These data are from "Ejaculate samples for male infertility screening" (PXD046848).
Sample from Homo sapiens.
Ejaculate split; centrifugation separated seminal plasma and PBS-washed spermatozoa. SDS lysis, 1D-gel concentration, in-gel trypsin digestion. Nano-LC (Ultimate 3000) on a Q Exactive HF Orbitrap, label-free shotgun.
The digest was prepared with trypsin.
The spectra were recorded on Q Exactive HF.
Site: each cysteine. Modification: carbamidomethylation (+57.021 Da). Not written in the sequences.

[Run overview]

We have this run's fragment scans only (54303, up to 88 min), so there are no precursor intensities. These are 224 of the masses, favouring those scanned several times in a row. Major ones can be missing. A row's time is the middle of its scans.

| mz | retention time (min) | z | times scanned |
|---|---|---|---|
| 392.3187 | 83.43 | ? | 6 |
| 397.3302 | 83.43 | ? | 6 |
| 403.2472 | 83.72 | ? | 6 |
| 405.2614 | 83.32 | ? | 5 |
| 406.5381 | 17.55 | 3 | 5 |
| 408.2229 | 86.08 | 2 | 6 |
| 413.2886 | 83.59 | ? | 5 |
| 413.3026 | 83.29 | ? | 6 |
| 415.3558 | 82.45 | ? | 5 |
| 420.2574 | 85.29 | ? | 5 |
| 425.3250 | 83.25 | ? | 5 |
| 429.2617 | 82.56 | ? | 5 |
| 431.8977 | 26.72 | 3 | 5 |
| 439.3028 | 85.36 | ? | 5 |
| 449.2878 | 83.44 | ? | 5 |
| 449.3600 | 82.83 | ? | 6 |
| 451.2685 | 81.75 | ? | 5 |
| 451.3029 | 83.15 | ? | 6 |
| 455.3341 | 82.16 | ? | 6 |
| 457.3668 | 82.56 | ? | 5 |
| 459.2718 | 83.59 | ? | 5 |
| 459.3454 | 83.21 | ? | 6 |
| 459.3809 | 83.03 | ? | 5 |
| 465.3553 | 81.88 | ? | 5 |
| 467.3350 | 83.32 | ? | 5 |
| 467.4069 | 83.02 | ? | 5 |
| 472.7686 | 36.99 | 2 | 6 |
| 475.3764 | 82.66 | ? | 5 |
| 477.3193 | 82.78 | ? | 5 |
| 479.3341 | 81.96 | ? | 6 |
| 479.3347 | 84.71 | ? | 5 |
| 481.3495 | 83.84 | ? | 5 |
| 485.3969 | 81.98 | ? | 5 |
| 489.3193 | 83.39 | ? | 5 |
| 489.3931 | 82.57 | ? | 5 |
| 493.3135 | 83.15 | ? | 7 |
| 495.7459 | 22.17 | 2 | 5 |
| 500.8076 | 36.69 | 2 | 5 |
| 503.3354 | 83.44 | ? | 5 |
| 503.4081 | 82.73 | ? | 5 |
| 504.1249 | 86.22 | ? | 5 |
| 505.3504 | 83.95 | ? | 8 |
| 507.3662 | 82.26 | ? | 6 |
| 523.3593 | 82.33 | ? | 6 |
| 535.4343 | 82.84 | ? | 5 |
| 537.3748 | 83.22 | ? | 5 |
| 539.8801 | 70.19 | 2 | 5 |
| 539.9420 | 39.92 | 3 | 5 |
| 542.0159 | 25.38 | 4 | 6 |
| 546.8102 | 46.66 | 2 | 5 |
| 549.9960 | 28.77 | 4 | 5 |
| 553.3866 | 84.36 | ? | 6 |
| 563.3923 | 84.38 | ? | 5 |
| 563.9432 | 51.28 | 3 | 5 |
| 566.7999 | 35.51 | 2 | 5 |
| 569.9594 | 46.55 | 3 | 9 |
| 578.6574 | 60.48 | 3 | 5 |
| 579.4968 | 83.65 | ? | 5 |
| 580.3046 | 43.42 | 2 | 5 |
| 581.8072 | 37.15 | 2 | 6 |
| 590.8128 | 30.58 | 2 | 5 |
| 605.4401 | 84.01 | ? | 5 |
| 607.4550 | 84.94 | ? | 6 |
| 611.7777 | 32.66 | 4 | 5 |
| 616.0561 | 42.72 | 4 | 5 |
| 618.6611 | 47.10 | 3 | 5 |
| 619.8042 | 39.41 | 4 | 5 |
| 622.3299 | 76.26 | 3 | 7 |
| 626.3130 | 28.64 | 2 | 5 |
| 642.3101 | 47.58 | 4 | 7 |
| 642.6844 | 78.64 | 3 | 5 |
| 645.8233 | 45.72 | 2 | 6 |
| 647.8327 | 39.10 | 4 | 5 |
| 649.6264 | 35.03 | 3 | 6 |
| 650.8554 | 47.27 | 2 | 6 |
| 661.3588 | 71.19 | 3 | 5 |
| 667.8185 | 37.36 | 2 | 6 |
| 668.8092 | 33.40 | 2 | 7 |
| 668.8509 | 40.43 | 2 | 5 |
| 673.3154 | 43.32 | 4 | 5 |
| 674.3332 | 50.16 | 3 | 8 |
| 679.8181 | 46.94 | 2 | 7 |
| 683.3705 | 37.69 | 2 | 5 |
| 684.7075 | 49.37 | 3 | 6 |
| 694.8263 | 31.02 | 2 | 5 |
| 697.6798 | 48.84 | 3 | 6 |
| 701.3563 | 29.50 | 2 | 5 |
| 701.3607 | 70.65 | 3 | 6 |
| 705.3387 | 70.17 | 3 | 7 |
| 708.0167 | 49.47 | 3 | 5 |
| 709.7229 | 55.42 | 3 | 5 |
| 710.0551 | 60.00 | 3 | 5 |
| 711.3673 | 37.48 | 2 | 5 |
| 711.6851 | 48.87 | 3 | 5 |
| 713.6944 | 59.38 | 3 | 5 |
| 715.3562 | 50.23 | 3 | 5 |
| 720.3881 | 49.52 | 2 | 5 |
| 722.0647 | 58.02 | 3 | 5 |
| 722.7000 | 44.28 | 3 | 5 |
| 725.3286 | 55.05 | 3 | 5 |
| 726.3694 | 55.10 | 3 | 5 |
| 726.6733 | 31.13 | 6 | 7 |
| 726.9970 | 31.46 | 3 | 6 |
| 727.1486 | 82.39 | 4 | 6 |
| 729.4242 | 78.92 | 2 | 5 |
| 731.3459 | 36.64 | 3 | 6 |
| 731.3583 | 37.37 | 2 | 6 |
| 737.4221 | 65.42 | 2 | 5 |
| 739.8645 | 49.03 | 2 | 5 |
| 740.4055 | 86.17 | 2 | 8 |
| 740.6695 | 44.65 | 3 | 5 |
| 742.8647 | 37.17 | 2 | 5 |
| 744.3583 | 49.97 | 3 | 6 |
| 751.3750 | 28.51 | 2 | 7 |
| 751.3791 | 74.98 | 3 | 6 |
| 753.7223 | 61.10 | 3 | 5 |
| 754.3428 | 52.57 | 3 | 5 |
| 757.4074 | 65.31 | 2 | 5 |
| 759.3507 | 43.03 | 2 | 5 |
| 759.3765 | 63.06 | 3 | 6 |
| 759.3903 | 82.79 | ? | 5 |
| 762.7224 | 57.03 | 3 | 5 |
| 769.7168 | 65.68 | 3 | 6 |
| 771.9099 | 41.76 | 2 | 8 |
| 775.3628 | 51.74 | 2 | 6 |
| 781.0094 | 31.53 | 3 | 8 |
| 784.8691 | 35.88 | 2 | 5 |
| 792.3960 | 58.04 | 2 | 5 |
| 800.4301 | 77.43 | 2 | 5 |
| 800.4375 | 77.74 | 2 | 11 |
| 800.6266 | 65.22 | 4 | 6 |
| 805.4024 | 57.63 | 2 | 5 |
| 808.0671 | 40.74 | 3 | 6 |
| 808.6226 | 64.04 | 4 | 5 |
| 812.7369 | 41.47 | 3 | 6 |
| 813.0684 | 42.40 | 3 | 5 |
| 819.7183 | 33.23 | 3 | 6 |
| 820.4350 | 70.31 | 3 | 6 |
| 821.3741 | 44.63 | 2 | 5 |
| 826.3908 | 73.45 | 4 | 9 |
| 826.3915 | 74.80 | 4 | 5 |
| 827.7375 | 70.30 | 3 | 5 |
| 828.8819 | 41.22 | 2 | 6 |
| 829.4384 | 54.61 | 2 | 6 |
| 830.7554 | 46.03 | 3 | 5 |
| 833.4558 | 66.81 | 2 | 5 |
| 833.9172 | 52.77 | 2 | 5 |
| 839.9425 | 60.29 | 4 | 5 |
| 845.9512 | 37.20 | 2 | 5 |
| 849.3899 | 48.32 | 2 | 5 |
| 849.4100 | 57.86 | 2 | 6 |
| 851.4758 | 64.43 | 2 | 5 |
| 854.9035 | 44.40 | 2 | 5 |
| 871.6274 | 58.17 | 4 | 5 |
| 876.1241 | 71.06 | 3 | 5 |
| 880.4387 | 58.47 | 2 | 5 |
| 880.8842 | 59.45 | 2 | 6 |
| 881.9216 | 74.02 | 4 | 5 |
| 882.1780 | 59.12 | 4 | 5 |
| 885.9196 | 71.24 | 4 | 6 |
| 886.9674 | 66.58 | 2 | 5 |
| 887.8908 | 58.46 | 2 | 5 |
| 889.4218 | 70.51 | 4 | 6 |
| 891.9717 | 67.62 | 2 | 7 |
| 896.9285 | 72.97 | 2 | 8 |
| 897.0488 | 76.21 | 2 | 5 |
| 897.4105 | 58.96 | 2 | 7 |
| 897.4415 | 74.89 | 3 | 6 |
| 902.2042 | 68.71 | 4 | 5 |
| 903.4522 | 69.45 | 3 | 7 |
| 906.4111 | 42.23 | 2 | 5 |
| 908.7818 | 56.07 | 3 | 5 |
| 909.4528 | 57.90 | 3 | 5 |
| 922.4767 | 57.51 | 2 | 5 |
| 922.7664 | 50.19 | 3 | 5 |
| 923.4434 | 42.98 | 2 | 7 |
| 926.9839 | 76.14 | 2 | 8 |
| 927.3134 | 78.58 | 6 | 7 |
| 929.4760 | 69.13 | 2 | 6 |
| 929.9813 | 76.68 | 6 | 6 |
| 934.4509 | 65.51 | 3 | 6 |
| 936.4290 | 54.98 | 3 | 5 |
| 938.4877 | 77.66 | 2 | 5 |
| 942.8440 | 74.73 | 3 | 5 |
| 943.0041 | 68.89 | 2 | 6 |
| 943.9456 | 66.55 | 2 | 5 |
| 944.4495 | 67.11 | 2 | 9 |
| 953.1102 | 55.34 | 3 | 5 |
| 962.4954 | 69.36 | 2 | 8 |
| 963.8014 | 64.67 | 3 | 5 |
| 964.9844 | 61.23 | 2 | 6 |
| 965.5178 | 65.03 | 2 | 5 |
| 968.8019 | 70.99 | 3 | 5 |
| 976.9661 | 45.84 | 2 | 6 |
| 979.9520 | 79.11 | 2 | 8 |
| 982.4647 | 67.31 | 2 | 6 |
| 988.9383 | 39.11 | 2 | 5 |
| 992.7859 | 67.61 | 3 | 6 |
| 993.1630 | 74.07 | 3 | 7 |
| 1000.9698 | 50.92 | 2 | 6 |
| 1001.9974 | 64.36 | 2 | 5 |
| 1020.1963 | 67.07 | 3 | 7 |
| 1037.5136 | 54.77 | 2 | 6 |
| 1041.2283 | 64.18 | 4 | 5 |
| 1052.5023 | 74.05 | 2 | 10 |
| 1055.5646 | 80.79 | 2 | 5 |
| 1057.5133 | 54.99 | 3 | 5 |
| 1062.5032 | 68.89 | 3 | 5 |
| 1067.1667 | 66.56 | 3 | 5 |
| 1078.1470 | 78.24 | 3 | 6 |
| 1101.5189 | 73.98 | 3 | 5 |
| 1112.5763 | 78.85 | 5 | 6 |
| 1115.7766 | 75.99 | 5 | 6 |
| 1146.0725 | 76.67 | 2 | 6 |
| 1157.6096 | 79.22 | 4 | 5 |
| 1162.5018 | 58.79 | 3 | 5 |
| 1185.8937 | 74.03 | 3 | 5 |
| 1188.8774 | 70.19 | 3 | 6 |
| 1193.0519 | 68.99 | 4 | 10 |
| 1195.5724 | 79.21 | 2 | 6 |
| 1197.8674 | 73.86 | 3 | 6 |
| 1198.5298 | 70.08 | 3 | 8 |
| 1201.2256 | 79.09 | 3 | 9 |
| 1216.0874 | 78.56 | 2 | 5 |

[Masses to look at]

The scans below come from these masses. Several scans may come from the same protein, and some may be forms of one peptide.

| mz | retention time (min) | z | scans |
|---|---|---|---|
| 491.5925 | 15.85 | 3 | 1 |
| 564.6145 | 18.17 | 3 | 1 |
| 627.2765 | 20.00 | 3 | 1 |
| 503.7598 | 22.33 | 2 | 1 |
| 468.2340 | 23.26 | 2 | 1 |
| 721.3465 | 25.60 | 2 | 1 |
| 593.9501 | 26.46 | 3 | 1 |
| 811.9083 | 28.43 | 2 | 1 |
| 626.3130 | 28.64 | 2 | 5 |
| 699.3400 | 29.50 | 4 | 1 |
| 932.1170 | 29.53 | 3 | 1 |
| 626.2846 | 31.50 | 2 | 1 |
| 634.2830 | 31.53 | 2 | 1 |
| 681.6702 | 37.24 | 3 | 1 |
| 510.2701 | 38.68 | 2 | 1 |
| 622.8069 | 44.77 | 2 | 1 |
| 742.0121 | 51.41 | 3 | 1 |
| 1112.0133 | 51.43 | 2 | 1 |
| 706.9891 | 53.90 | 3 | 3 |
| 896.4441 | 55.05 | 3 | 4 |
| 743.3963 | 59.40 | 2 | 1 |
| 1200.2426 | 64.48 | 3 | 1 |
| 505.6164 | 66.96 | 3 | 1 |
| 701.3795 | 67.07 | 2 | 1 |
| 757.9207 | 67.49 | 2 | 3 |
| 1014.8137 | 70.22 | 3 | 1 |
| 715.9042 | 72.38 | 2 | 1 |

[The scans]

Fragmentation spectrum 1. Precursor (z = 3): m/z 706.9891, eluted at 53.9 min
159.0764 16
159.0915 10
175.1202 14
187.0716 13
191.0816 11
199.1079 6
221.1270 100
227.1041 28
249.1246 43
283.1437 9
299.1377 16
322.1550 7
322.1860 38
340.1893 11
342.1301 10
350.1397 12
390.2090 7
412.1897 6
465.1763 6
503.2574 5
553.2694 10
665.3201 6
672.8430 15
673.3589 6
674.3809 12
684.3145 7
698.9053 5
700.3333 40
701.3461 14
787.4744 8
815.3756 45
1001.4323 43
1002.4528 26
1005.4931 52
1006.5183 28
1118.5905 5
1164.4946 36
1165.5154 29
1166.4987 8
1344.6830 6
Candidate: DAYYFDPEIPKDDLDFR - 90%
Peak assignments: 1005.49 [y(8)]; 322.19 [y(2)]; 159.08 [a(2)]; 672.84 [y(11)++]; 175.12 [y(1)]; 187.07 [b(2)]; 350.14 [b(3)]; 340.19 [PEI internal]; 342.13 [DPE internal]; 665.32 [y(5)]; 1344.68 [y(11)]; 503.26 [y(8)++]; 1118.59 [y(9)]

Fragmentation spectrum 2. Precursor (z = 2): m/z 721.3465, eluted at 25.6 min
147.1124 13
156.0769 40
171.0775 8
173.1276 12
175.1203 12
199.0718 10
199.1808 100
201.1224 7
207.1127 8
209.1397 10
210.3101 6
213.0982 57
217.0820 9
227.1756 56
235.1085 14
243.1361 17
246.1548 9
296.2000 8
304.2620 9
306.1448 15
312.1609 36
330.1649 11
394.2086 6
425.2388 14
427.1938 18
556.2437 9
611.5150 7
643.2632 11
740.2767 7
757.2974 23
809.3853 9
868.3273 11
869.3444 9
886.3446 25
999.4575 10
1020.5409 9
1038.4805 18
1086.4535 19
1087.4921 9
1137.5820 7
Candidate: LLESIENSEDVGH - 99%
Peak assignments: 199.18 [a(2)]; 213.10 [y(2)]; 227.18 [b(2)]; 156.08 [y(1)]; 312.16 [y(3)]; 886.34 [y(8)]; 757.30 [y(7)]; 1086.45 [y(10)]; 427.19 [y(4)]; 243.14 [LE internal]; 425.24 [b(4)-H2O]; 173.13 [SI-CO internal]; 868.33 [y(8)-H2O]; 330.16 [LES internal]; 643.26 [y(6)]; 199.07 [ES-H2O internal]; 999.46 [y(9)]; 556.24 [y(5)]; 869.34 [y(8)-NH3]; 217.08 [ES internal]; 740.28 [y(7)-NH3]; 201.12 [SI internal]

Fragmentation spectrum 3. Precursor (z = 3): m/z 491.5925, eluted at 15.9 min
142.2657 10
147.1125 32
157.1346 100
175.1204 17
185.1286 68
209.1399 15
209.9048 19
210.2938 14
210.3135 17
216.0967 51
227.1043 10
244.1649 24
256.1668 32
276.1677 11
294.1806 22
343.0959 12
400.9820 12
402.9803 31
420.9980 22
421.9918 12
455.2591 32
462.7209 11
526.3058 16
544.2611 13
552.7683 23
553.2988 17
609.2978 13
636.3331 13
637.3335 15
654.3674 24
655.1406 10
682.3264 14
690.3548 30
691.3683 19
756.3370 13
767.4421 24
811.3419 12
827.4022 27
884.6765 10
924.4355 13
Candidate: LAALYNHHTGTFK - 99%
Peak assignments: 157.13 [a(2)]; 185.13 [b(2)]; 256.17 [b(3)]; 147.11 [y(1)]; 690.35 [y(6)]; 827.40 [y(7)]; 552.77 [y(9)++]; 294.18 [y(2)]; 553.30 [y(5)]; 609.30 [y(10)++]; 544.26 [y(9)-NH3++]; 924.44 [y(8)-NH3]; 276.17 [y(2)-H2O]; 462.72 [y(8)-NH3++]

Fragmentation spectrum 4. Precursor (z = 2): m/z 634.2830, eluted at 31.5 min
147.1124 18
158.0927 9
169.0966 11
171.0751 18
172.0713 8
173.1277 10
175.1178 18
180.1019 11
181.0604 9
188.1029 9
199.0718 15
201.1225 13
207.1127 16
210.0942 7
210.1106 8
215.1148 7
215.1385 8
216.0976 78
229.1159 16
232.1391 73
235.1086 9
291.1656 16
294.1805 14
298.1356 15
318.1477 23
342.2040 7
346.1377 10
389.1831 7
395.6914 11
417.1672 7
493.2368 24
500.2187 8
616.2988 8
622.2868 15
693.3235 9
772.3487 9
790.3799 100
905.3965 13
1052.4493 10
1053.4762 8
Candidate: TNFDPAEW(ox)GSK - 90%
Peak assignments: 790.38 [y(7)]; 216.10 [b(2)]; 493.24 [y(4)]; 147.11 [y(1)]; 291.17 [y(3)]; 622.29 [y(5)]; 199.07 [b(2)-NH3]; 905.40 [y(8)]; 395.69 [y(7)++]; 169.10 [PA internal]; 1052.45 [y(9)]; 346.14 [b(3)-NH3]; 772.35 [y(7)-H2O]; 693.32 [y(6)]; 188.10 [a(2)]

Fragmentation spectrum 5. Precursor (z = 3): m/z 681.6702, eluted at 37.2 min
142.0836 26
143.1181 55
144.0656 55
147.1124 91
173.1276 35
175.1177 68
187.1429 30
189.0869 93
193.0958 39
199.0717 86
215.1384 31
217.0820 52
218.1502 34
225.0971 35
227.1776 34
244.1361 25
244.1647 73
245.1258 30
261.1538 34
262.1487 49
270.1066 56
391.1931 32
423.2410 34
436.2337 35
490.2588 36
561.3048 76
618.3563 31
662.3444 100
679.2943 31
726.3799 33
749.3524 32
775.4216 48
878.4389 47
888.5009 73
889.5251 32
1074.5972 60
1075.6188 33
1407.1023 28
Candidate: DTANEAETHSVLLTAVESR - 99%
Peak assignments: 662.34 [y(6)]; 189.09 [a(2)]; 199.07 [b(2)-H2O]; 561.30 [y(5)]; 888.50 [y(8)]; 175.12 [y(1)]; 1074.60 [y(10)]; 270.11 [b(3)-H2O]; 217.08 [b(2)]; 262.15 [y(2)]; 775.42 [y(7)]; 878.44 [y(16)++]; 490.26 [y(4)]; 225.10 [HS internal]; 391.19 [y(3)]; 215.14 [LT internal]; 187.14 [LT-CO internal]; 245.13 [y(2)-NH3]; 244.14 [y(2)-H2O]

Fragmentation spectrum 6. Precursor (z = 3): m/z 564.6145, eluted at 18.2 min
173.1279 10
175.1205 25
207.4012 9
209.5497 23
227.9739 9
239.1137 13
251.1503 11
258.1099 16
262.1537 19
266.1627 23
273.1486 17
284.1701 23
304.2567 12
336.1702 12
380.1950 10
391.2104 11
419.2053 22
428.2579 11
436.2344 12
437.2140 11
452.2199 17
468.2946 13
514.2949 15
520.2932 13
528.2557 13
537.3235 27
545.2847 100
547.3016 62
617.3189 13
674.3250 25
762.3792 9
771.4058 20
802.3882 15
Candidate: NPTHLAQQQEPWSR - 90%
Peak assignments: 545.28 [y(4)]; 674.33 [y(5)]; 175.12 [y(1)]; 262.15 [y(2)]; 273.15 [y(4)++]; 802.39 [y(6)]; 617.32 [b(6)-NH3]; 520.29 [PTHLA internal]; 528.26 [y(4)-NH3]; 336.17 [PTH internal]; 437.21 [b(8)-NH3++]; 762.38 [b(7)]

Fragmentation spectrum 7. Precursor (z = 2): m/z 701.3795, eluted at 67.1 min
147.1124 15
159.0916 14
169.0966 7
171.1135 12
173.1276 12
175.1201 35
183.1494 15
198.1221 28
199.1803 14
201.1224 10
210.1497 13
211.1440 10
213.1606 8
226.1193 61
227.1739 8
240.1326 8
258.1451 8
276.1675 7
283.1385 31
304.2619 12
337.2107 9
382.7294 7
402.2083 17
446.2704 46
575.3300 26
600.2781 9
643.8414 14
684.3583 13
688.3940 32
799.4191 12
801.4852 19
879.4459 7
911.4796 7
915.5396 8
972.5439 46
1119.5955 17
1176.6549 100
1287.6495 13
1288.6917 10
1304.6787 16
Candidate: PQGFGNLLEGLTR - 99%
Peak assignments: 1176.65 [y(11)]; 226.12 [b(2)]; 446.27 [y(4)]; 972.54 [y(9)]; 175.12 [y(1)]; 688.39 [y(6)]; 283.14 [b(3)]; 198.12 [a(2)]; 801.49 [y(7)]; 1119.60 [y(10)]; 1304.68 [y(12)]; 199.18 [LL-CO internal]; 643.84 [y(12)-H2O++]; 1287.65 [y(12)-NH3]; 171.11 [GL internal]; 227.17 [LL internal]; 915.54 [y(8)]; 276.17 [y(2)]

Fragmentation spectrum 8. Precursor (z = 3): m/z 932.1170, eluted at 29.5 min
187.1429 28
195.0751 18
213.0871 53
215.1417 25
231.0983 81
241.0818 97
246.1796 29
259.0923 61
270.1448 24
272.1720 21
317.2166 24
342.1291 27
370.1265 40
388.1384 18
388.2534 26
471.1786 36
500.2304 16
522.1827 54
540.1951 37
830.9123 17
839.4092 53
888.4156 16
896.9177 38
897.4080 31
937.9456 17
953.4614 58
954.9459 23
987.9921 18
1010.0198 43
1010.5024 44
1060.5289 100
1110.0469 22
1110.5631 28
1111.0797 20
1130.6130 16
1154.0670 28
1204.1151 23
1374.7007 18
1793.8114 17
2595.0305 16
Candidate: EEETSVTILDSSEEDKEKEEVAAVK - 99%
Peak assignments: 1060.53 [y(19)++]; 241.08 [b(2)-H2O]; 231.10 [a(2)]; 259.09 [b(2)]; 953.46 [y(17)++]; 839.41 [y(15)++]; 1010.02 [y(18)++]; 370.13 [b(3)-H2O]; 471.18 [b(4)-H2O]; 246.18 [y(2)]; 388.25 [y(4)]; 317.22 [y(3)]; 1204.12 [y(22)++]; 1110.05 [y(20)++]; 388.14 [b(3)]; 1374.70 [y(12)]; 888.42 [y(16)-NH3++]

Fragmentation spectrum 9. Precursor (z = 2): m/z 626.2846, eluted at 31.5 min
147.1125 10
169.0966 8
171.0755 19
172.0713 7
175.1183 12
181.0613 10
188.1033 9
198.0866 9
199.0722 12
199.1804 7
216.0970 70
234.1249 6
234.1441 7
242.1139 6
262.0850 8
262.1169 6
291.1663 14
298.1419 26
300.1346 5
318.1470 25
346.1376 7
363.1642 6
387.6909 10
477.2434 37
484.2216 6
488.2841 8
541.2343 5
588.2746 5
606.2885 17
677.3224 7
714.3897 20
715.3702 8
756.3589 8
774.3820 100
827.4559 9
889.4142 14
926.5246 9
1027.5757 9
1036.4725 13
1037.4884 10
Compared with scan 4, this peptide measures about 16.00 Da lighter. The peaks in common include scan 4's b(2), y(1) and y(3). Moved by the same mass, divided by the ion's charge: that scan's y(4) to 477.24, y(5) to 606.29, y(6) to 677.32, y(7) to 774.38, y(7)++ to 387.69.
Candidate: TNFDPAEWGSK - 99%
Peak assignments: 774.38 [y(7)]; 216.10 [b(2)]; 477.24 [y(4)]; 606.29 [y(5)]; 889.41 [y(8)]; 291.17 [y(3)]; 1036.47 [y(9)]; 199.07 [b(2)-NH3]; 147.11 [y(1)]; 387.69 [y(7)++]; 188.10 [a(2)]; 198.09 [b(2)-H2O]; 756.36 [y(7)-H2O]; 169.10 [PA internal]; 677.32 [y(6)]; 346.14 [b(3)-NH3]; 234.14 [y(2)]; 262.12 [NF internal]; 234.12 [NF-CO internal]; 484.22 [PAEW internal]; 363.16 [b(3)]; 588.27 [y(5)-H2O]
Probable co-eluting peptide: TCAYTNHTVLPEALER/3 at m/z 625.64, with 175.12 [y(1)]; 262.09 [b(2)]; 488.28 [y(4)]; 827.46 [y(7)]; 926.52 [y(8)]; 1027.58 [y(9)]

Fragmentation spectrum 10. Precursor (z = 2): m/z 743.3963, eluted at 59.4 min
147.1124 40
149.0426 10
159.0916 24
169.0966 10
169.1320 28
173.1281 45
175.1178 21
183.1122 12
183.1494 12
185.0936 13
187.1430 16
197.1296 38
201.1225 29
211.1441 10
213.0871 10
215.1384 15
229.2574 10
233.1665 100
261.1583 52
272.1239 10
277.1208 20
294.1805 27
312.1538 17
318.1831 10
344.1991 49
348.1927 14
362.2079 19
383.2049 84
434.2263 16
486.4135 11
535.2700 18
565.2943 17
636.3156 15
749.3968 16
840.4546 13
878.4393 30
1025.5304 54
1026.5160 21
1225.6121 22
Candidate: FITVFELTTSAEK - 99%
Peak assignments: 233.17 [a(2)]; 1025.53 [y(9)]; 261.16 [b(2)]; 344.20 [b(3)-H2O]; 173.13 [TV-CO internal]; 147.11 [y(1)]; 197.13 [IT-H2O internal]; 878.44 [y(8)]; 201.12 [TV internal]; 1225.61 [y(11)]; 362.21 [b(3)]; 535.27 [y(5)]; 434.23 [y(4)]; 749.40 [y(7)]; 187.14 [IT-CO internal]; 215.14 [IT internal]; 636.32 [y(6)]; 348.19 [TVF internal]; 183.11 [TV-H2O internal]

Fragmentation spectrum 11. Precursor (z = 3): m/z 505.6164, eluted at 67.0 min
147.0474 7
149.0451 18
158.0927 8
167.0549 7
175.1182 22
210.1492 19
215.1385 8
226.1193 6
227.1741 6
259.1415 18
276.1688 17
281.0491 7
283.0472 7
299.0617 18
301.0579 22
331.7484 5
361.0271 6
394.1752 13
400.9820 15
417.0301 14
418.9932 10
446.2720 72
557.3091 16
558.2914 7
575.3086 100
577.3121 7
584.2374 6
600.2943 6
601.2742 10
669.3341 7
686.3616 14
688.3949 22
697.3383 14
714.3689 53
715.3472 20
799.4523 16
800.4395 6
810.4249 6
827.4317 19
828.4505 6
Against scan 7, this peptide measures about 113.08 Da heavier. Shared peaks include that scan's y(1), y(2), y(4) and y(6).
Candidate: IPQGFGNLLEGLTR - 90%
Peak assignments: 575.31 [y(5)]; 446.27 [y(4)]; 714.37 [b(7)]; 688.39 [y(6)]; 175.12 [y(1)]; 827.43 [b(8)]; 259.14 [y(2)-NH3]; 276.17 [y(2)]; 557.31 [y(5)-H2O]; 697.34 [b(7)-NH3]; 686.36 [a(7)]; 601.27 [PQGFGN internal]; 215.14 [LT internal]; 158.09 [y(1)-NH3]; 558.29 [y(5)-NH3]; 226.12 [PQ internal]; 810.42 [b(8)-NH3]; 227.17 [LL internal]

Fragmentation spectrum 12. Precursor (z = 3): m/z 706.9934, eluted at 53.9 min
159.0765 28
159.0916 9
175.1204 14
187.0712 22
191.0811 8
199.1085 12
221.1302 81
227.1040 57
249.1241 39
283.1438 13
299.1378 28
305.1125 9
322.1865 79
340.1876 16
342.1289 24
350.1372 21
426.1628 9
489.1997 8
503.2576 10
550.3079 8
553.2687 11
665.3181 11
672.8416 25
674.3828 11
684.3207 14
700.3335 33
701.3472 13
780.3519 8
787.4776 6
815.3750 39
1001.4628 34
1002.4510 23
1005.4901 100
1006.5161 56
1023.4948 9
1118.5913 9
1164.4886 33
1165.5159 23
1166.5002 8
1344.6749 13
The same precursor as scan 1 and at about the same time. Recurring here: scan 1's y(1), y(2), y(5), y(8), y(8)++, y(9), y(11) and y(11)++.
Candidate: DAYYFDPEIPKDDLDFR - 99%
Peak assignments: 1005.49 [y(8)]; 322.19 [y(2)]; 159.08 [a(2)]; 672.84 [y(11)++]; 342.13 [DPE internal]; 187.07 [b(2)]; 350.14 [b(3)]; 340.19 [PEI internal]; 684.32 [PKDDLD internal]; 175.12 [y(1)]; 1344.67 [y(11)]; 665.32 [y(5)]; 503.26 [y(8)++]; 1118.59 [y(9)]; 426.16 [YFD internal]; 489.20 [FDPE internal]; 780.35 [y(6)]; 550.31 [y(4)]

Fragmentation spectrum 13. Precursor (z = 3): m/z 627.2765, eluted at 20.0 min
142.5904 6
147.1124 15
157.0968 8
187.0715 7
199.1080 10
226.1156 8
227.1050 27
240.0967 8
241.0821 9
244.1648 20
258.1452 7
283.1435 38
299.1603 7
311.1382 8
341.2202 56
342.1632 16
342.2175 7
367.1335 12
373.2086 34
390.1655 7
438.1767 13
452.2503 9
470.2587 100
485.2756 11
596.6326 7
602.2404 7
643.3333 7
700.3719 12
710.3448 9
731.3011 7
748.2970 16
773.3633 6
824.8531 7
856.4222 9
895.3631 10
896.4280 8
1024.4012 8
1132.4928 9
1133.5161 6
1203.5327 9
Candidate: FYN(deam)NHAFEEQEPPEK - 50% or FYNN(deam)HAFEEQEPPEK - 45%
Positional isomers that this scan does not fully resolve.
Peak assignments for the leading candidate: 470.26 [y(4)]; 283.14 [a(2)]; 373.21 [y(3)]; 748.30 [b(6)]; 147.11 [y(1)]; 367.13 [N(deam)NH internal]; 895.36 [b(7)]; 710.34 [y(6)-NH3]; 1203.53 [y(10)]; 1132.49 [y(9)]; 452.25 [y(4)-H2O]; 311.14 [b(2)]; 1024.40 [b(8)]; 258.15 [y(2)-H2O]

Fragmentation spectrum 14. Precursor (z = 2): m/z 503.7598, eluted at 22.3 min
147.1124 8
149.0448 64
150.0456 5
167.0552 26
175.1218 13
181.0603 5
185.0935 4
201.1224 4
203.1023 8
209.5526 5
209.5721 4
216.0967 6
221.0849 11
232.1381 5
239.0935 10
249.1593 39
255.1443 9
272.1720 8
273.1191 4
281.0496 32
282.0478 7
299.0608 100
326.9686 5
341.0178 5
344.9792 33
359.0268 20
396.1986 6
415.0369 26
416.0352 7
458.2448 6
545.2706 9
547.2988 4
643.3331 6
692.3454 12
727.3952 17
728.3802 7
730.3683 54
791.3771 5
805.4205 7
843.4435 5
Candidate: YISGQWPR - 99%
Peak assignments: 730.37 [y(6)]; 249.16 [a(2)]; 175.12 [y(1)]; 255.14 [y(2)-NH3]; 272.17 [y(2)]; 643.33 [y(5)]; 458.24 [y(3)]; 843.44 [y(7)]; 273.12 [SGQ internal]

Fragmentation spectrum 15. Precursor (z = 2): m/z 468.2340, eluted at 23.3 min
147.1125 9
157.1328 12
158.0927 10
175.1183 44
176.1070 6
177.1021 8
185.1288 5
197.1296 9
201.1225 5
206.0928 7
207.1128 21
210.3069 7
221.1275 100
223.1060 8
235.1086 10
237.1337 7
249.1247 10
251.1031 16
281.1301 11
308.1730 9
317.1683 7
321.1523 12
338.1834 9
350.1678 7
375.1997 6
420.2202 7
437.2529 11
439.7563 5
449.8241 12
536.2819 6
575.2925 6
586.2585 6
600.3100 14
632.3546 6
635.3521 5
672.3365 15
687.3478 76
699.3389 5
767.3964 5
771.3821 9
Candidate: TFSYVYR - 99%
Peak assignments: 221.13 [a(2)]; 687.35 [y(5)]; 175.12 [y(1)]; 207.11 [FS-CO internal]; 251.10 [SY internal]; 600.31 [y(4)]; 321.15 [y(2)-NH3]; 437.25 [y(3)]; 235.11 [FS internal]; 158.09 [y(1)-NH3]; 249.12 [b(2)]; 338.18 [y(2)]; 420.22 [y(3)-NH3]

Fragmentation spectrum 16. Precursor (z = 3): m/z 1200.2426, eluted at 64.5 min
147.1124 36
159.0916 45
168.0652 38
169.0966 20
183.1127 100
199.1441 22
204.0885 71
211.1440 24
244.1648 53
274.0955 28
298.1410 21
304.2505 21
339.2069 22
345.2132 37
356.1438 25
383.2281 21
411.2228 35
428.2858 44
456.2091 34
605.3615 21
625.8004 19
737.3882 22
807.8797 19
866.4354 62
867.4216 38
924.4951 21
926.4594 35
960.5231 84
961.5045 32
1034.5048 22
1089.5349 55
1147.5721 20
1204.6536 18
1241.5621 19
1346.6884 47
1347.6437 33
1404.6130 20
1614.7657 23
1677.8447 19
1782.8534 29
Candidate: QEAARPCIPSGTLEASFPAPLYSDDYLSLEGSR at M+1 - 60%
Peak assignments: 926.46 [b(8)]; 1782.85 [y(16)]; 1614.77 [y(14)]; 924.50 [y(8)]; 1404.61 [y(12)]; 1241.56 [y(11)]; 807.88 [y(14)++]; 625.80 [b(12)-H2O++]

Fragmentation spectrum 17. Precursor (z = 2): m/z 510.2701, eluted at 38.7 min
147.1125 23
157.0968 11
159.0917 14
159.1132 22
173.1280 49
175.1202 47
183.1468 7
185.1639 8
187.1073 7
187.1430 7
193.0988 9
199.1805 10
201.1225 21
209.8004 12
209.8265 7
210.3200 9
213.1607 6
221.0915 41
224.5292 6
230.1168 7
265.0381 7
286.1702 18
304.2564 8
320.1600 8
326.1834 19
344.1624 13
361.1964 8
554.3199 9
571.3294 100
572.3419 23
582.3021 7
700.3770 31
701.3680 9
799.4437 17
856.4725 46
Candidate: YGVEPLWR - 99%
Peak assignments: 571.33 [y(4)]; 175.12 [y(1)]; 856.47 [y(7)]; 221.09 [b(2)]; 700.38 [y(5)]; 286.17 [y(4)++]; 799.44 [y(6)]; 159.09 [imm. W]; 157.10 [GV internal]; 193.10 [a(2)]; 320.16 [b(3)]; 361.20 [y(2)]

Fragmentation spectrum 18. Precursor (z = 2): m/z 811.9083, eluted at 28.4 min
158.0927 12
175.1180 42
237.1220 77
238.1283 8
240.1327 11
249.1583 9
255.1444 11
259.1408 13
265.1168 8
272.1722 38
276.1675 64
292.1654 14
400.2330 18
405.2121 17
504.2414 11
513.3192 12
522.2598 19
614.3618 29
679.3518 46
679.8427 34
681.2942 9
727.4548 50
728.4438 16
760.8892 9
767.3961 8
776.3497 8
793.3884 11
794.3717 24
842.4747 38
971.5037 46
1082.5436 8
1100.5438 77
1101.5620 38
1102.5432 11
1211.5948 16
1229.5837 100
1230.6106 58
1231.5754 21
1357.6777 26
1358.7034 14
Candidate: TYKEHLNSM(ox)VVER at M+1 - 70%
Peak assignments: 1229.58 [y(10)]; 237.12 [a(2)]; 1100.54 [y(9)]; 679.35 [y(11)++]; 175.12 [y(1)]; 1357.68 [y(11)]; 522.26 [b(4)]; 1211.59 [y(10)-H2O]; 292.17 [YK internal]; 158.09 [y(1)-NH3]; 504.24 [b(4)-H2O]; 760.89 [y(12)++]; 238.13 [a(2) 13C]; 265.12 [b(2)]; 1082.54 [y(9)-H2O]

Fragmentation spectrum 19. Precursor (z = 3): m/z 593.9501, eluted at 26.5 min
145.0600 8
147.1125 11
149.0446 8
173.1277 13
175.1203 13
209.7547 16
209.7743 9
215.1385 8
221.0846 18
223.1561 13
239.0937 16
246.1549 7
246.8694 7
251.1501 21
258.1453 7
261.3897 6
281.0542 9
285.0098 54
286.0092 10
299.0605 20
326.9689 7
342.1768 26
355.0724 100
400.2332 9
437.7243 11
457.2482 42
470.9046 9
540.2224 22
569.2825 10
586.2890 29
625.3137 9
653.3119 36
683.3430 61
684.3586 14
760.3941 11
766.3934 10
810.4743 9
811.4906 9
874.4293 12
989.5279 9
Candidate: HLCEILTDDPEGGPAR - 99%
Peak assignments: 683.34 [y(7)]; 457.25 [y(5)]; 653.31 [b(5)]; 586.29 [y(6)]; 342.18 [y(7)++]; 540.22 [b(4)]; 251.15 [b(2)]; 175.12 [y(1)]; 223.16 [a(2)]; 766.39 [b(6)]; 400.23 [y(4)]; 625.31 [a(5)]; 215.14 [LT internal]; 246.15 [y(2)]

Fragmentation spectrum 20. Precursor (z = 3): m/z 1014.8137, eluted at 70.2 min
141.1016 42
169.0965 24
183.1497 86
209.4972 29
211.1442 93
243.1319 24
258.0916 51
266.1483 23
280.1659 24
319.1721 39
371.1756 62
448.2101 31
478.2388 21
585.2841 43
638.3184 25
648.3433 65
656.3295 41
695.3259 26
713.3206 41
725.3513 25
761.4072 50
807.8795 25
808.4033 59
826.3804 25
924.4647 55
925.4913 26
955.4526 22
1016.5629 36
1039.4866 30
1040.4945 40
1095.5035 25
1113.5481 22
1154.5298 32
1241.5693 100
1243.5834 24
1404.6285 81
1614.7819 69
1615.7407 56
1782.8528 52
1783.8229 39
Candidate: PCIPSGTLEASFPAPLYSDDYLSLEGSR - 99%
Peak assignments: 1241.57 [y(11)]; 211.14 [IP internal]; 183.15 [IP-CO internal]; 1404.63 [y(12)]; 1614.78 [y(14)]; 648.34 [y(6)]; 371.18 [b(3)]; 808.40 [b(8)-H2O]; 924.46 [y(8)]; 1782.85 [y(16)]; 258.09 [b(2)]; 761.41 [y(7)]; 585.28 [PSGTLE internal]; 141.10 [PA-CO internal]; 713.32 [b(7)]; 319.17 [y(3)]; 1154.53 [y(10)]; 448.21 [y(4)]; 1039.49 [y(9)]; 695.33 [b(7)-H2O]; 1095.50 [b(11)-H2O]; 807.88 [y(14)++]; 243.13 [LE internal]; 169.10 [PA internal]; 266.15 [PAP internal]; 955.45 [b(9)]

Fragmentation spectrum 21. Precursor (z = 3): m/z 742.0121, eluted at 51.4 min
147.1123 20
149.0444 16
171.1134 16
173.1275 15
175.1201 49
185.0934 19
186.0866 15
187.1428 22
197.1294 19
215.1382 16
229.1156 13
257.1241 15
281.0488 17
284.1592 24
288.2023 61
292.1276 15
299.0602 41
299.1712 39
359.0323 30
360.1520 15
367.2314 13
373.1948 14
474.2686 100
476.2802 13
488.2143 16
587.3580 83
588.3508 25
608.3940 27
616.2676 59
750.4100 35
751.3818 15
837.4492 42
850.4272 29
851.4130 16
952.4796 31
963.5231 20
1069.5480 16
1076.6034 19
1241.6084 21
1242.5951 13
Candidate: DPFQQPTLDNDDSYLGELR at M+1 - 95%
Peak assignments: 474.27 [y(4)]; 587.36 [y(5)]; 288.20 [y(2)]; 616.27 [b(5)]; 175.12 [y(1)]; 837.45 [y(7)]; 750.41 [y(6)]; 952.48 [y(8)]; 187.14 [TL-CO internal]; 197.13 [TL-H2O internal]; 185.09 [a(2)]; 488.21 [b(4)]; 171.11 [LG internal]; 215.14 [TL internal]; 257.12 [QQ internal]; 360.15 [b(3)]

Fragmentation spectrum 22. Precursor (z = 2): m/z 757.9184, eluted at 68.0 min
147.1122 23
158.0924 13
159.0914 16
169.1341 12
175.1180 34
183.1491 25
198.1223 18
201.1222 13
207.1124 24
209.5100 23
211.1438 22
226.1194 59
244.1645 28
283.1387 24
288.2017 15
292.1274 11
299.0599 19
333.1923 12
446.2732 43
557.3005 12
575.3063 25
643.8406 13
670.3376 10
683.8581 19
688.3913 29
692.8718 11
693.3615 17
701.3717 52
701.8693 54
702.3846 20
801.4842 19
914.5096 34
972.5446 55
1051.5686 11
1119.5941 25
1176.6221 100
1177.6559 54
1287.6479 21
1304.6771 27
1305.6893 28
The same neutral mass as scan 11, in a different charge state. The peaks in common include that scan's y(1), y(4), y(5) and y(6).
Candidate: IPQGFGNLLEGLTR - 99%
Peak assignments: 1176.62 [y(11)]; 972.54 [y(9)]; 701.87 [y(13)++ 13C]; 701.37 [y(13)++]; 446.27 [y(4)]; 175.12 [y(1)]; 688.39 [y(6)]; 1305.69 [y(12) 13C]; 1304.68 [y(12)]; 575.31 [y(5)]; 183.15 [a(2)]; 1119.59 [y(10)]; 283.14 [PQG internal]; 211.14 [b(2)]; 1287.65 [y(12)-NH3]; 801.48 [y(7)]; 643.84 [y(12)-H2O++]; 158.09 [y(1)-NH3]; 557.30 [y(5)-H2O]; 1051.57 [b(10)-H2O]; 692.87 [y(13)-NH3++]

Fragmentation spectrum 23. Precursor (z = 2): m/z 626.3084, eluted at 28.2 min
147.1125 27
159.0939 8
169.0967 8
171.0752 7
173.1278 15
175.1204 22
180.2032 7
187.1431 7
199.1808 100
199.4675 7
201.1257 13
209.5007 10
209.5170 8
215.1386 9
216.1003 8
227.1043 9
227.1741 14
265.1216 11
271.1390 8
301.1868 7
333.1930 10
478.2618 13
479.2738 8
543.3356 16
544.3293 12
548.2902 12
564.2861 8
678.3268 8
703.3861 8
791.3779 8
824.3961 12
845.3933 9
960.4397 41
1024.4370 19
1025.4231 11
Candidate: no confident match

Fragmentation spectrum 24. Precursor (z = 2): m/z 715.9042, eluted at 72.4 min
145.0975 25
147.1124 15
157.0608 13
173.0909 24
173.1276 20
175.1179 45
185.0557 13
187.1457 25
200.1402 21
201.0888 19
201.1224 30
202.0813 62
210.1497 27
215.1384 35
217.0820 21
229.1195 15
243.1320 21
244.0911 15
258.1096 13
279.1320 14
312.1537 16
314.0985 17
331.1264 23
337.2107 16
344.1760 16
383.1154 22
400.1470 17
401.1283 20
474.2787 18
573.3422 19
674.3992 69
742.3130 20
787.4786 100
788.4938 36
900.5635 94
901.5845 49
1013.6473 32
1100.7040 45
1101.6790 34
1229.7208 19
Candidate: SNESLLITVLWR - 99%
Peak assignments: 787.48 [y(6)]; 900.56 [y(7)]; 674.40 [y(5)]; 202.08 [b(2)]; 175.12 [y(1)]; 215.14 [IT internal]; 1013.65 [y(8)]; 201.12 [SL internal]; 331.13 [b(3)]; 217.08 [ES internal]; 401.13 [b(4)-NH3]; 173.13 [SL-CO internal]; 573.34 [y(4)]; 1229.72 [y(10)]; 474.28 [y(3)]; 314.10 [b(3)-NH3]; 400.15 [b(4)-H2O]; 344.18 [y(2)-NH3]; 244.09 [NE internal]; 185.06 [b(2)-NH3]

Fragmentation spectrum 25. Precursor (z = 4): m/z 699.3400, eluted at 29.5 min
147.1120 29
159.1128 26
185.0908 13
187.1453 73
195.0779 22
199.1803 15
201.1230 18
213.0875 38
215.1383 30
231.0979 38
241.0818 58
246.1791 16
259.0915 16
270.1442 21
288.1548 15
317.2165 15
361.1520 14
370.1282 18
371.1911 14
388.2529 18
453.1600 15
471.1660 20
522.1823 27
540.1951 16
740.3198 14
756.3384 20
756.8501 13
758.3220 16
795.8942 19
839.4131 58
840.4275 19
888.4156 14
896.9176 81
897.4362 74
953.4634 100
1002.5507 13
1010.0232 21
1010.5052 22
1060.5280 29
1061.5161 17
The same neutral mass as scan 8, at another charge and at about the same time. The peaks in common include that scan's b(2), y(2), y(3), y(4), y(15)++, y(17)++, y(18)++ and y(19)++.
Candidate: EEETSVTILDSSEEDKEKEEVAAVK - 90%
Peak assignments: 953.46 [y(17)++]; 187.15 [TI-CO internal]; 241.08 [b(2)-H2O]; 839.41 [y(15)++]; 231.10 [a(2)]; 215.14 [TI internal]; 147.11 [y(1)]; 1060.53 [y(19)++]; 159.11 [y(3)++]; 270.14 [TSV-H2O internal]; 1010.02 [y(18)++]; 471.17 [b(4)-H2O]; 795.89 [y(14)++]; 201.12 [VT internal]; 370.13 [b(3)-H2O]; 388.25 [y(4)]; 758.32 [b(7)-H2O]; 246.18 [y(2)]; 259.09 [b(2)]; 288.15 [TSV internal]; 317.22 [y(3)]; 888.42 [y(16)-NH3++]; 371.19 [EVAA internal]; 1002.55 [y(9)]

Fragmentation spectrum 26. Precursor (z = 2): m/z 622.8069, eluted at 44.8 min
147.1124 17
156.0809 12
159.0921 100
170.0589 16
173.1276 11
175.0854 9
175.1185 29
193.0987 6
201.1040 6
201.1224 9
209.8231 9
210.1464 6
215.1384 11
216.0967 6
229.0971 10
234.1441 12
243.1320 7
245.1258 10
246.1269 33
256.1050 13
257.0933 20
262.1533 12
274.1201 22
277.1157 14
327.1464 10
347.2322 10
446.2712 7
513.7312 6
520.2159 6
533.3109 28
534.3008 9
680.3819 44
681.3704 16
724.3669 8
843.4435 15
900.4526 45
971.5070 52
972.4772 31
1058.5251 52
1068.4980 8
Candidate: WSAGYFSALSR - 99%
Peak assignments: 159.09 [imm. W]; 1058.53 [y(10)]; 971.51 [y(9)]; 900.45 [y(8)]; 680.38 [y(6)]; 246.13 [a(2)]; 175.12 [y(1)]; 533.31 [y(5)]; 274.12 [b(2)]; 843.44 [y(7)]; 256.11 [b(2)-H2O]; 262.15 [y(2)]; 327.15 [b(3)-H2O]; 245.13 [y(2)-NH3]; 446.27 [y(4)]

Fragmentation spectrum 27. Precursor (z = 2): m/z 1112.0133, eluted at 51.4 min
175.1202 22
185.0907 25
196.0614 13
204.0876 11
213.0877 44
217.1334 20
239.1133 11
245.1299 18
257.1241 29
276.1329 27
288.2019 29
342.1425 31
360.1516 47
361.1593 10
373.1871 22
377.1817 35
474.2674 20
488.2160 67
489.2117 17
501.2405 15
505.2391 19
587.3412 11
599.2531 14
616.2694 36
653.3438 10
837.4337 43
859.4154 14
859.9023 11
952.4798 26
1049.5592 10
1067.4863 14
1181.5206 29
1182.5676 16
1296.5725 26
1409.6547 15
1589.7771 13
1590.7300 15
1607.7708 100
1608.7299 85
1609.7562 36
Candidate: DPFQQPTLDNDDSYLGELR - 99%
Peak assignments: 1607.77 [y(14)]; 488.22 [b(4)]; 360.15 [b(3)]; 213.09 [b(2)]; 837.43 [y(7)]; 616.27 [b(5)]; 342.14 [b(3)-H2O]; 1181.52 [y(10)]; 288.20 [y(2)]; 257.12 [QQ internal]; 276.13 [FQ internal]; 952.48 [y(8)]; 1296.57 [y(11)]; 185.09 [a(2)]; 373.19 [PFQ internal]; 175.12 [y(1)]; 474.27 [y(4)]; 217.13 [PF-CO internal]; 245.13 [PF internal]; 1590.73 [y(14)-NH3]; 1409.65 [y(12)]; 599.25 [b(5)-NH3]; 1067.49 [y(9)]; 859.42 [y(15)-H2O++]; 859.90 [y(15)-NH3++]; 587.34 [y(5)]

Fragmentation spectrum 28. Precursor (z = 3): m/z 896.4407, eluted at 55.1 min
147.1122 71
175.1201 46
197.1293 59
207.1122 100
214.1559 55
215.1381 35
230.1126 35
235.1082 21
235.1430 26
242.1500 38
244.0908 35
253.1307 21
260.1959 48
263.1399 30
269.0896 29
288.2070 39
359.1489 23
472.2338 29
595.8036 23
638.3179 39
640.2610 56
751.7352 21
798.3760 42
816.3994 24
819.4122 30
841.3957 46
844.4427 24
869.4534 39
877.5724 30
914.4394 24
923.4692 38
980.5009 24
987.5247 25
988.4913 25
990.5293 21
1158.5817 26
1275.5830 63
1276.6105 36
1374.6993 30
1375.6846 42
Candidate: QLGDNEAITQEIVGCAHLENYALK at M+1 - 45% or QLGDNEAITQEIVGCAHLEN(deam)YALK - 15% or QLGDN(deam)EAITQEIVGCAHLENYALK - 10%
Peak assignments for the leading candidate: 147.11 [y(1)]; 640.26 [b(6)-NH3]; 214.16 [a(2)]; 260.20 [y(2)]; 841.40 [b(8)]; 638.32 [y(11)++]; 242.15 [b(2)]; 923.47 [y(16)++]; 1374.70 [y(12)]; 987.52 [y(8)]; 914.44 [y(16)-H2O++]

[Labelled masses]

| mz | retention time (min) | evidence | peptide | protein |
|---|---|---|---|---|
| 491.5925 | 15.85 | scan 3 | LAALYNHHTGTFK | CFAP276 |
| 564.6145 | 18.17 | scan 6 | NPTHLAQQQEPWSR | CFAP276 |
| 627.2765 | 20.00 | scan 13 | FYN(deam)NHAFEEQEPPEK (site uncertain) | SPA17 |
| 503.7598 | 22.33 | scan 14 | YISGQWPR | TPI1 |
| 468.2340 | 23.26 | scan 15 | TFSYVYR | ROPN1L |
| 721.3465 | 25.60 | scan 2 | LLESIENSEDVGH | ROPN1L |
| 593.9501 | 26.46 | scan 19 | HLCEILTDDPEGGPAR | ROPN1L |
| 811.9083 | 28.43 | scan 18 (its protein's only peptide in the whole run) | TYKEHLNSM(ox)VVER at M+1 (uncertain) | NIN, if the peptide is right (rests on one peptide) |
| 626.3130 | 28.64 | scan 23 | unknown | - |
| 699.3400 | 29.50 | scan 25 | EEETSVTILDSSEEDKEKEEVAAVK | SPA17 |
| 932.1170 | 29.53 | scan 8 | EEETSVTILDSSEEDKEKEEVAAVK | SPA17 |
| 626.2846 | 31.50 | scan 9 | TNFDPAEWGSK | SPA17 |
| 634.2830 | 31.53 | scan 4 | TNFDPAEW(ox)GSK | SPA17 |
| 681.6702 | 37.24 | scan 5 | DTANEAETHSVLLTAVESR | CABS1 |
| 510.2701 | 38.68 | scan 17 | YGVEPLWR | TEKTIP1 |
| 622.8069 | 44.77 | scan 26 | WSAGYFSALSR | ROPN1L |
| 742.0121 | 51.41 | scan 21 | DPFQQPTLDNDDSYLGELR at M+1 | CFAP276 |
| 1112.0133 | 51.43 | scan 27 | DPFQQPTLDNDDSYLGELR | CFAP276 |
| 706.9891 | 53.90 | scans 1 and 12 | DAYYFDPEIPKDDLDFR | CFAP276 |
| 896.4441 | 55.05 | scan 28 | QLGDNEAITQEIVGCAHLENYALK at M+1 (only a guess) | VTA1, if the peptide is right |
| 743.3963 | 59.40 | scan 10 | FITVFELTTSAEK | CABS1 |
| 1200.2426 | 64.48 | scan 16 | QEAARPCIPSGTLEASFPAPLYSDDYLSLEGSR at M+1 (uncertain) | TEKTIP1, if the peptide is right |
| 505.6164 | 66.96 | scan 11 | IPQGFGNLLEGLTR | SPA17 |
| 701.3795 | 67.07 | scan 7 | PQGFGNLLEGLTR | SPA17 |
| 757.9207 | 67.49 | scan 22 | IPQGFGNLLEGLTR | SPA17 |
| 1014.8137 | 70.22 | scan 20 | PCIPSGTLEASFPAPLYSDDYLSLEGSR | TEKTIP1 |
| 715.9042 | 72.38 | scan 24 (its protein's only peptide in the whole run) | SNESLLITVLWR | TEX54 (rests on one peptide) |

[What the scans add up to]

- Scans 1, 3, 6, 12, 21 and 27: 4 peptides of Cilia- and flagella-associated protein 276 (CFAP276, Q5T5A4). These scans cover residues 6-24, 33-46 and 59-88 of its 169 residues.
- Scans 2, 15, 19 and 26: 4 peptides of Ropporin-1-like protein (ROPN1L, Q96C74). These scans cover residues 41-51, 147-162, 167-173 and 218-230 of its 230 residues.
- Scans 4, 7, 8, 9, 11, 13, 22 and 25: 5 peptides of Sperm surface protein Sp17 (SPA17, Q15506). These scans cover residues 12-25, 53-63, 68-82 and 96-120 of its 151 residues.
- Scans 5 and 10: 2 peptides of Calcium-binding and spermatid-specific protein 1 (CABS1, Q96KC9). These scans cover residues 264-276 and 302-320 of its 395 residues.
- Scans 17 and 20: 2 peptides of Tektin bundle-interacting protein 1 (TEKTIP1, A6NCJ1). These scans cover residues 11-38 and 156-163 of its 209 residues. Scan 16 may belong here too.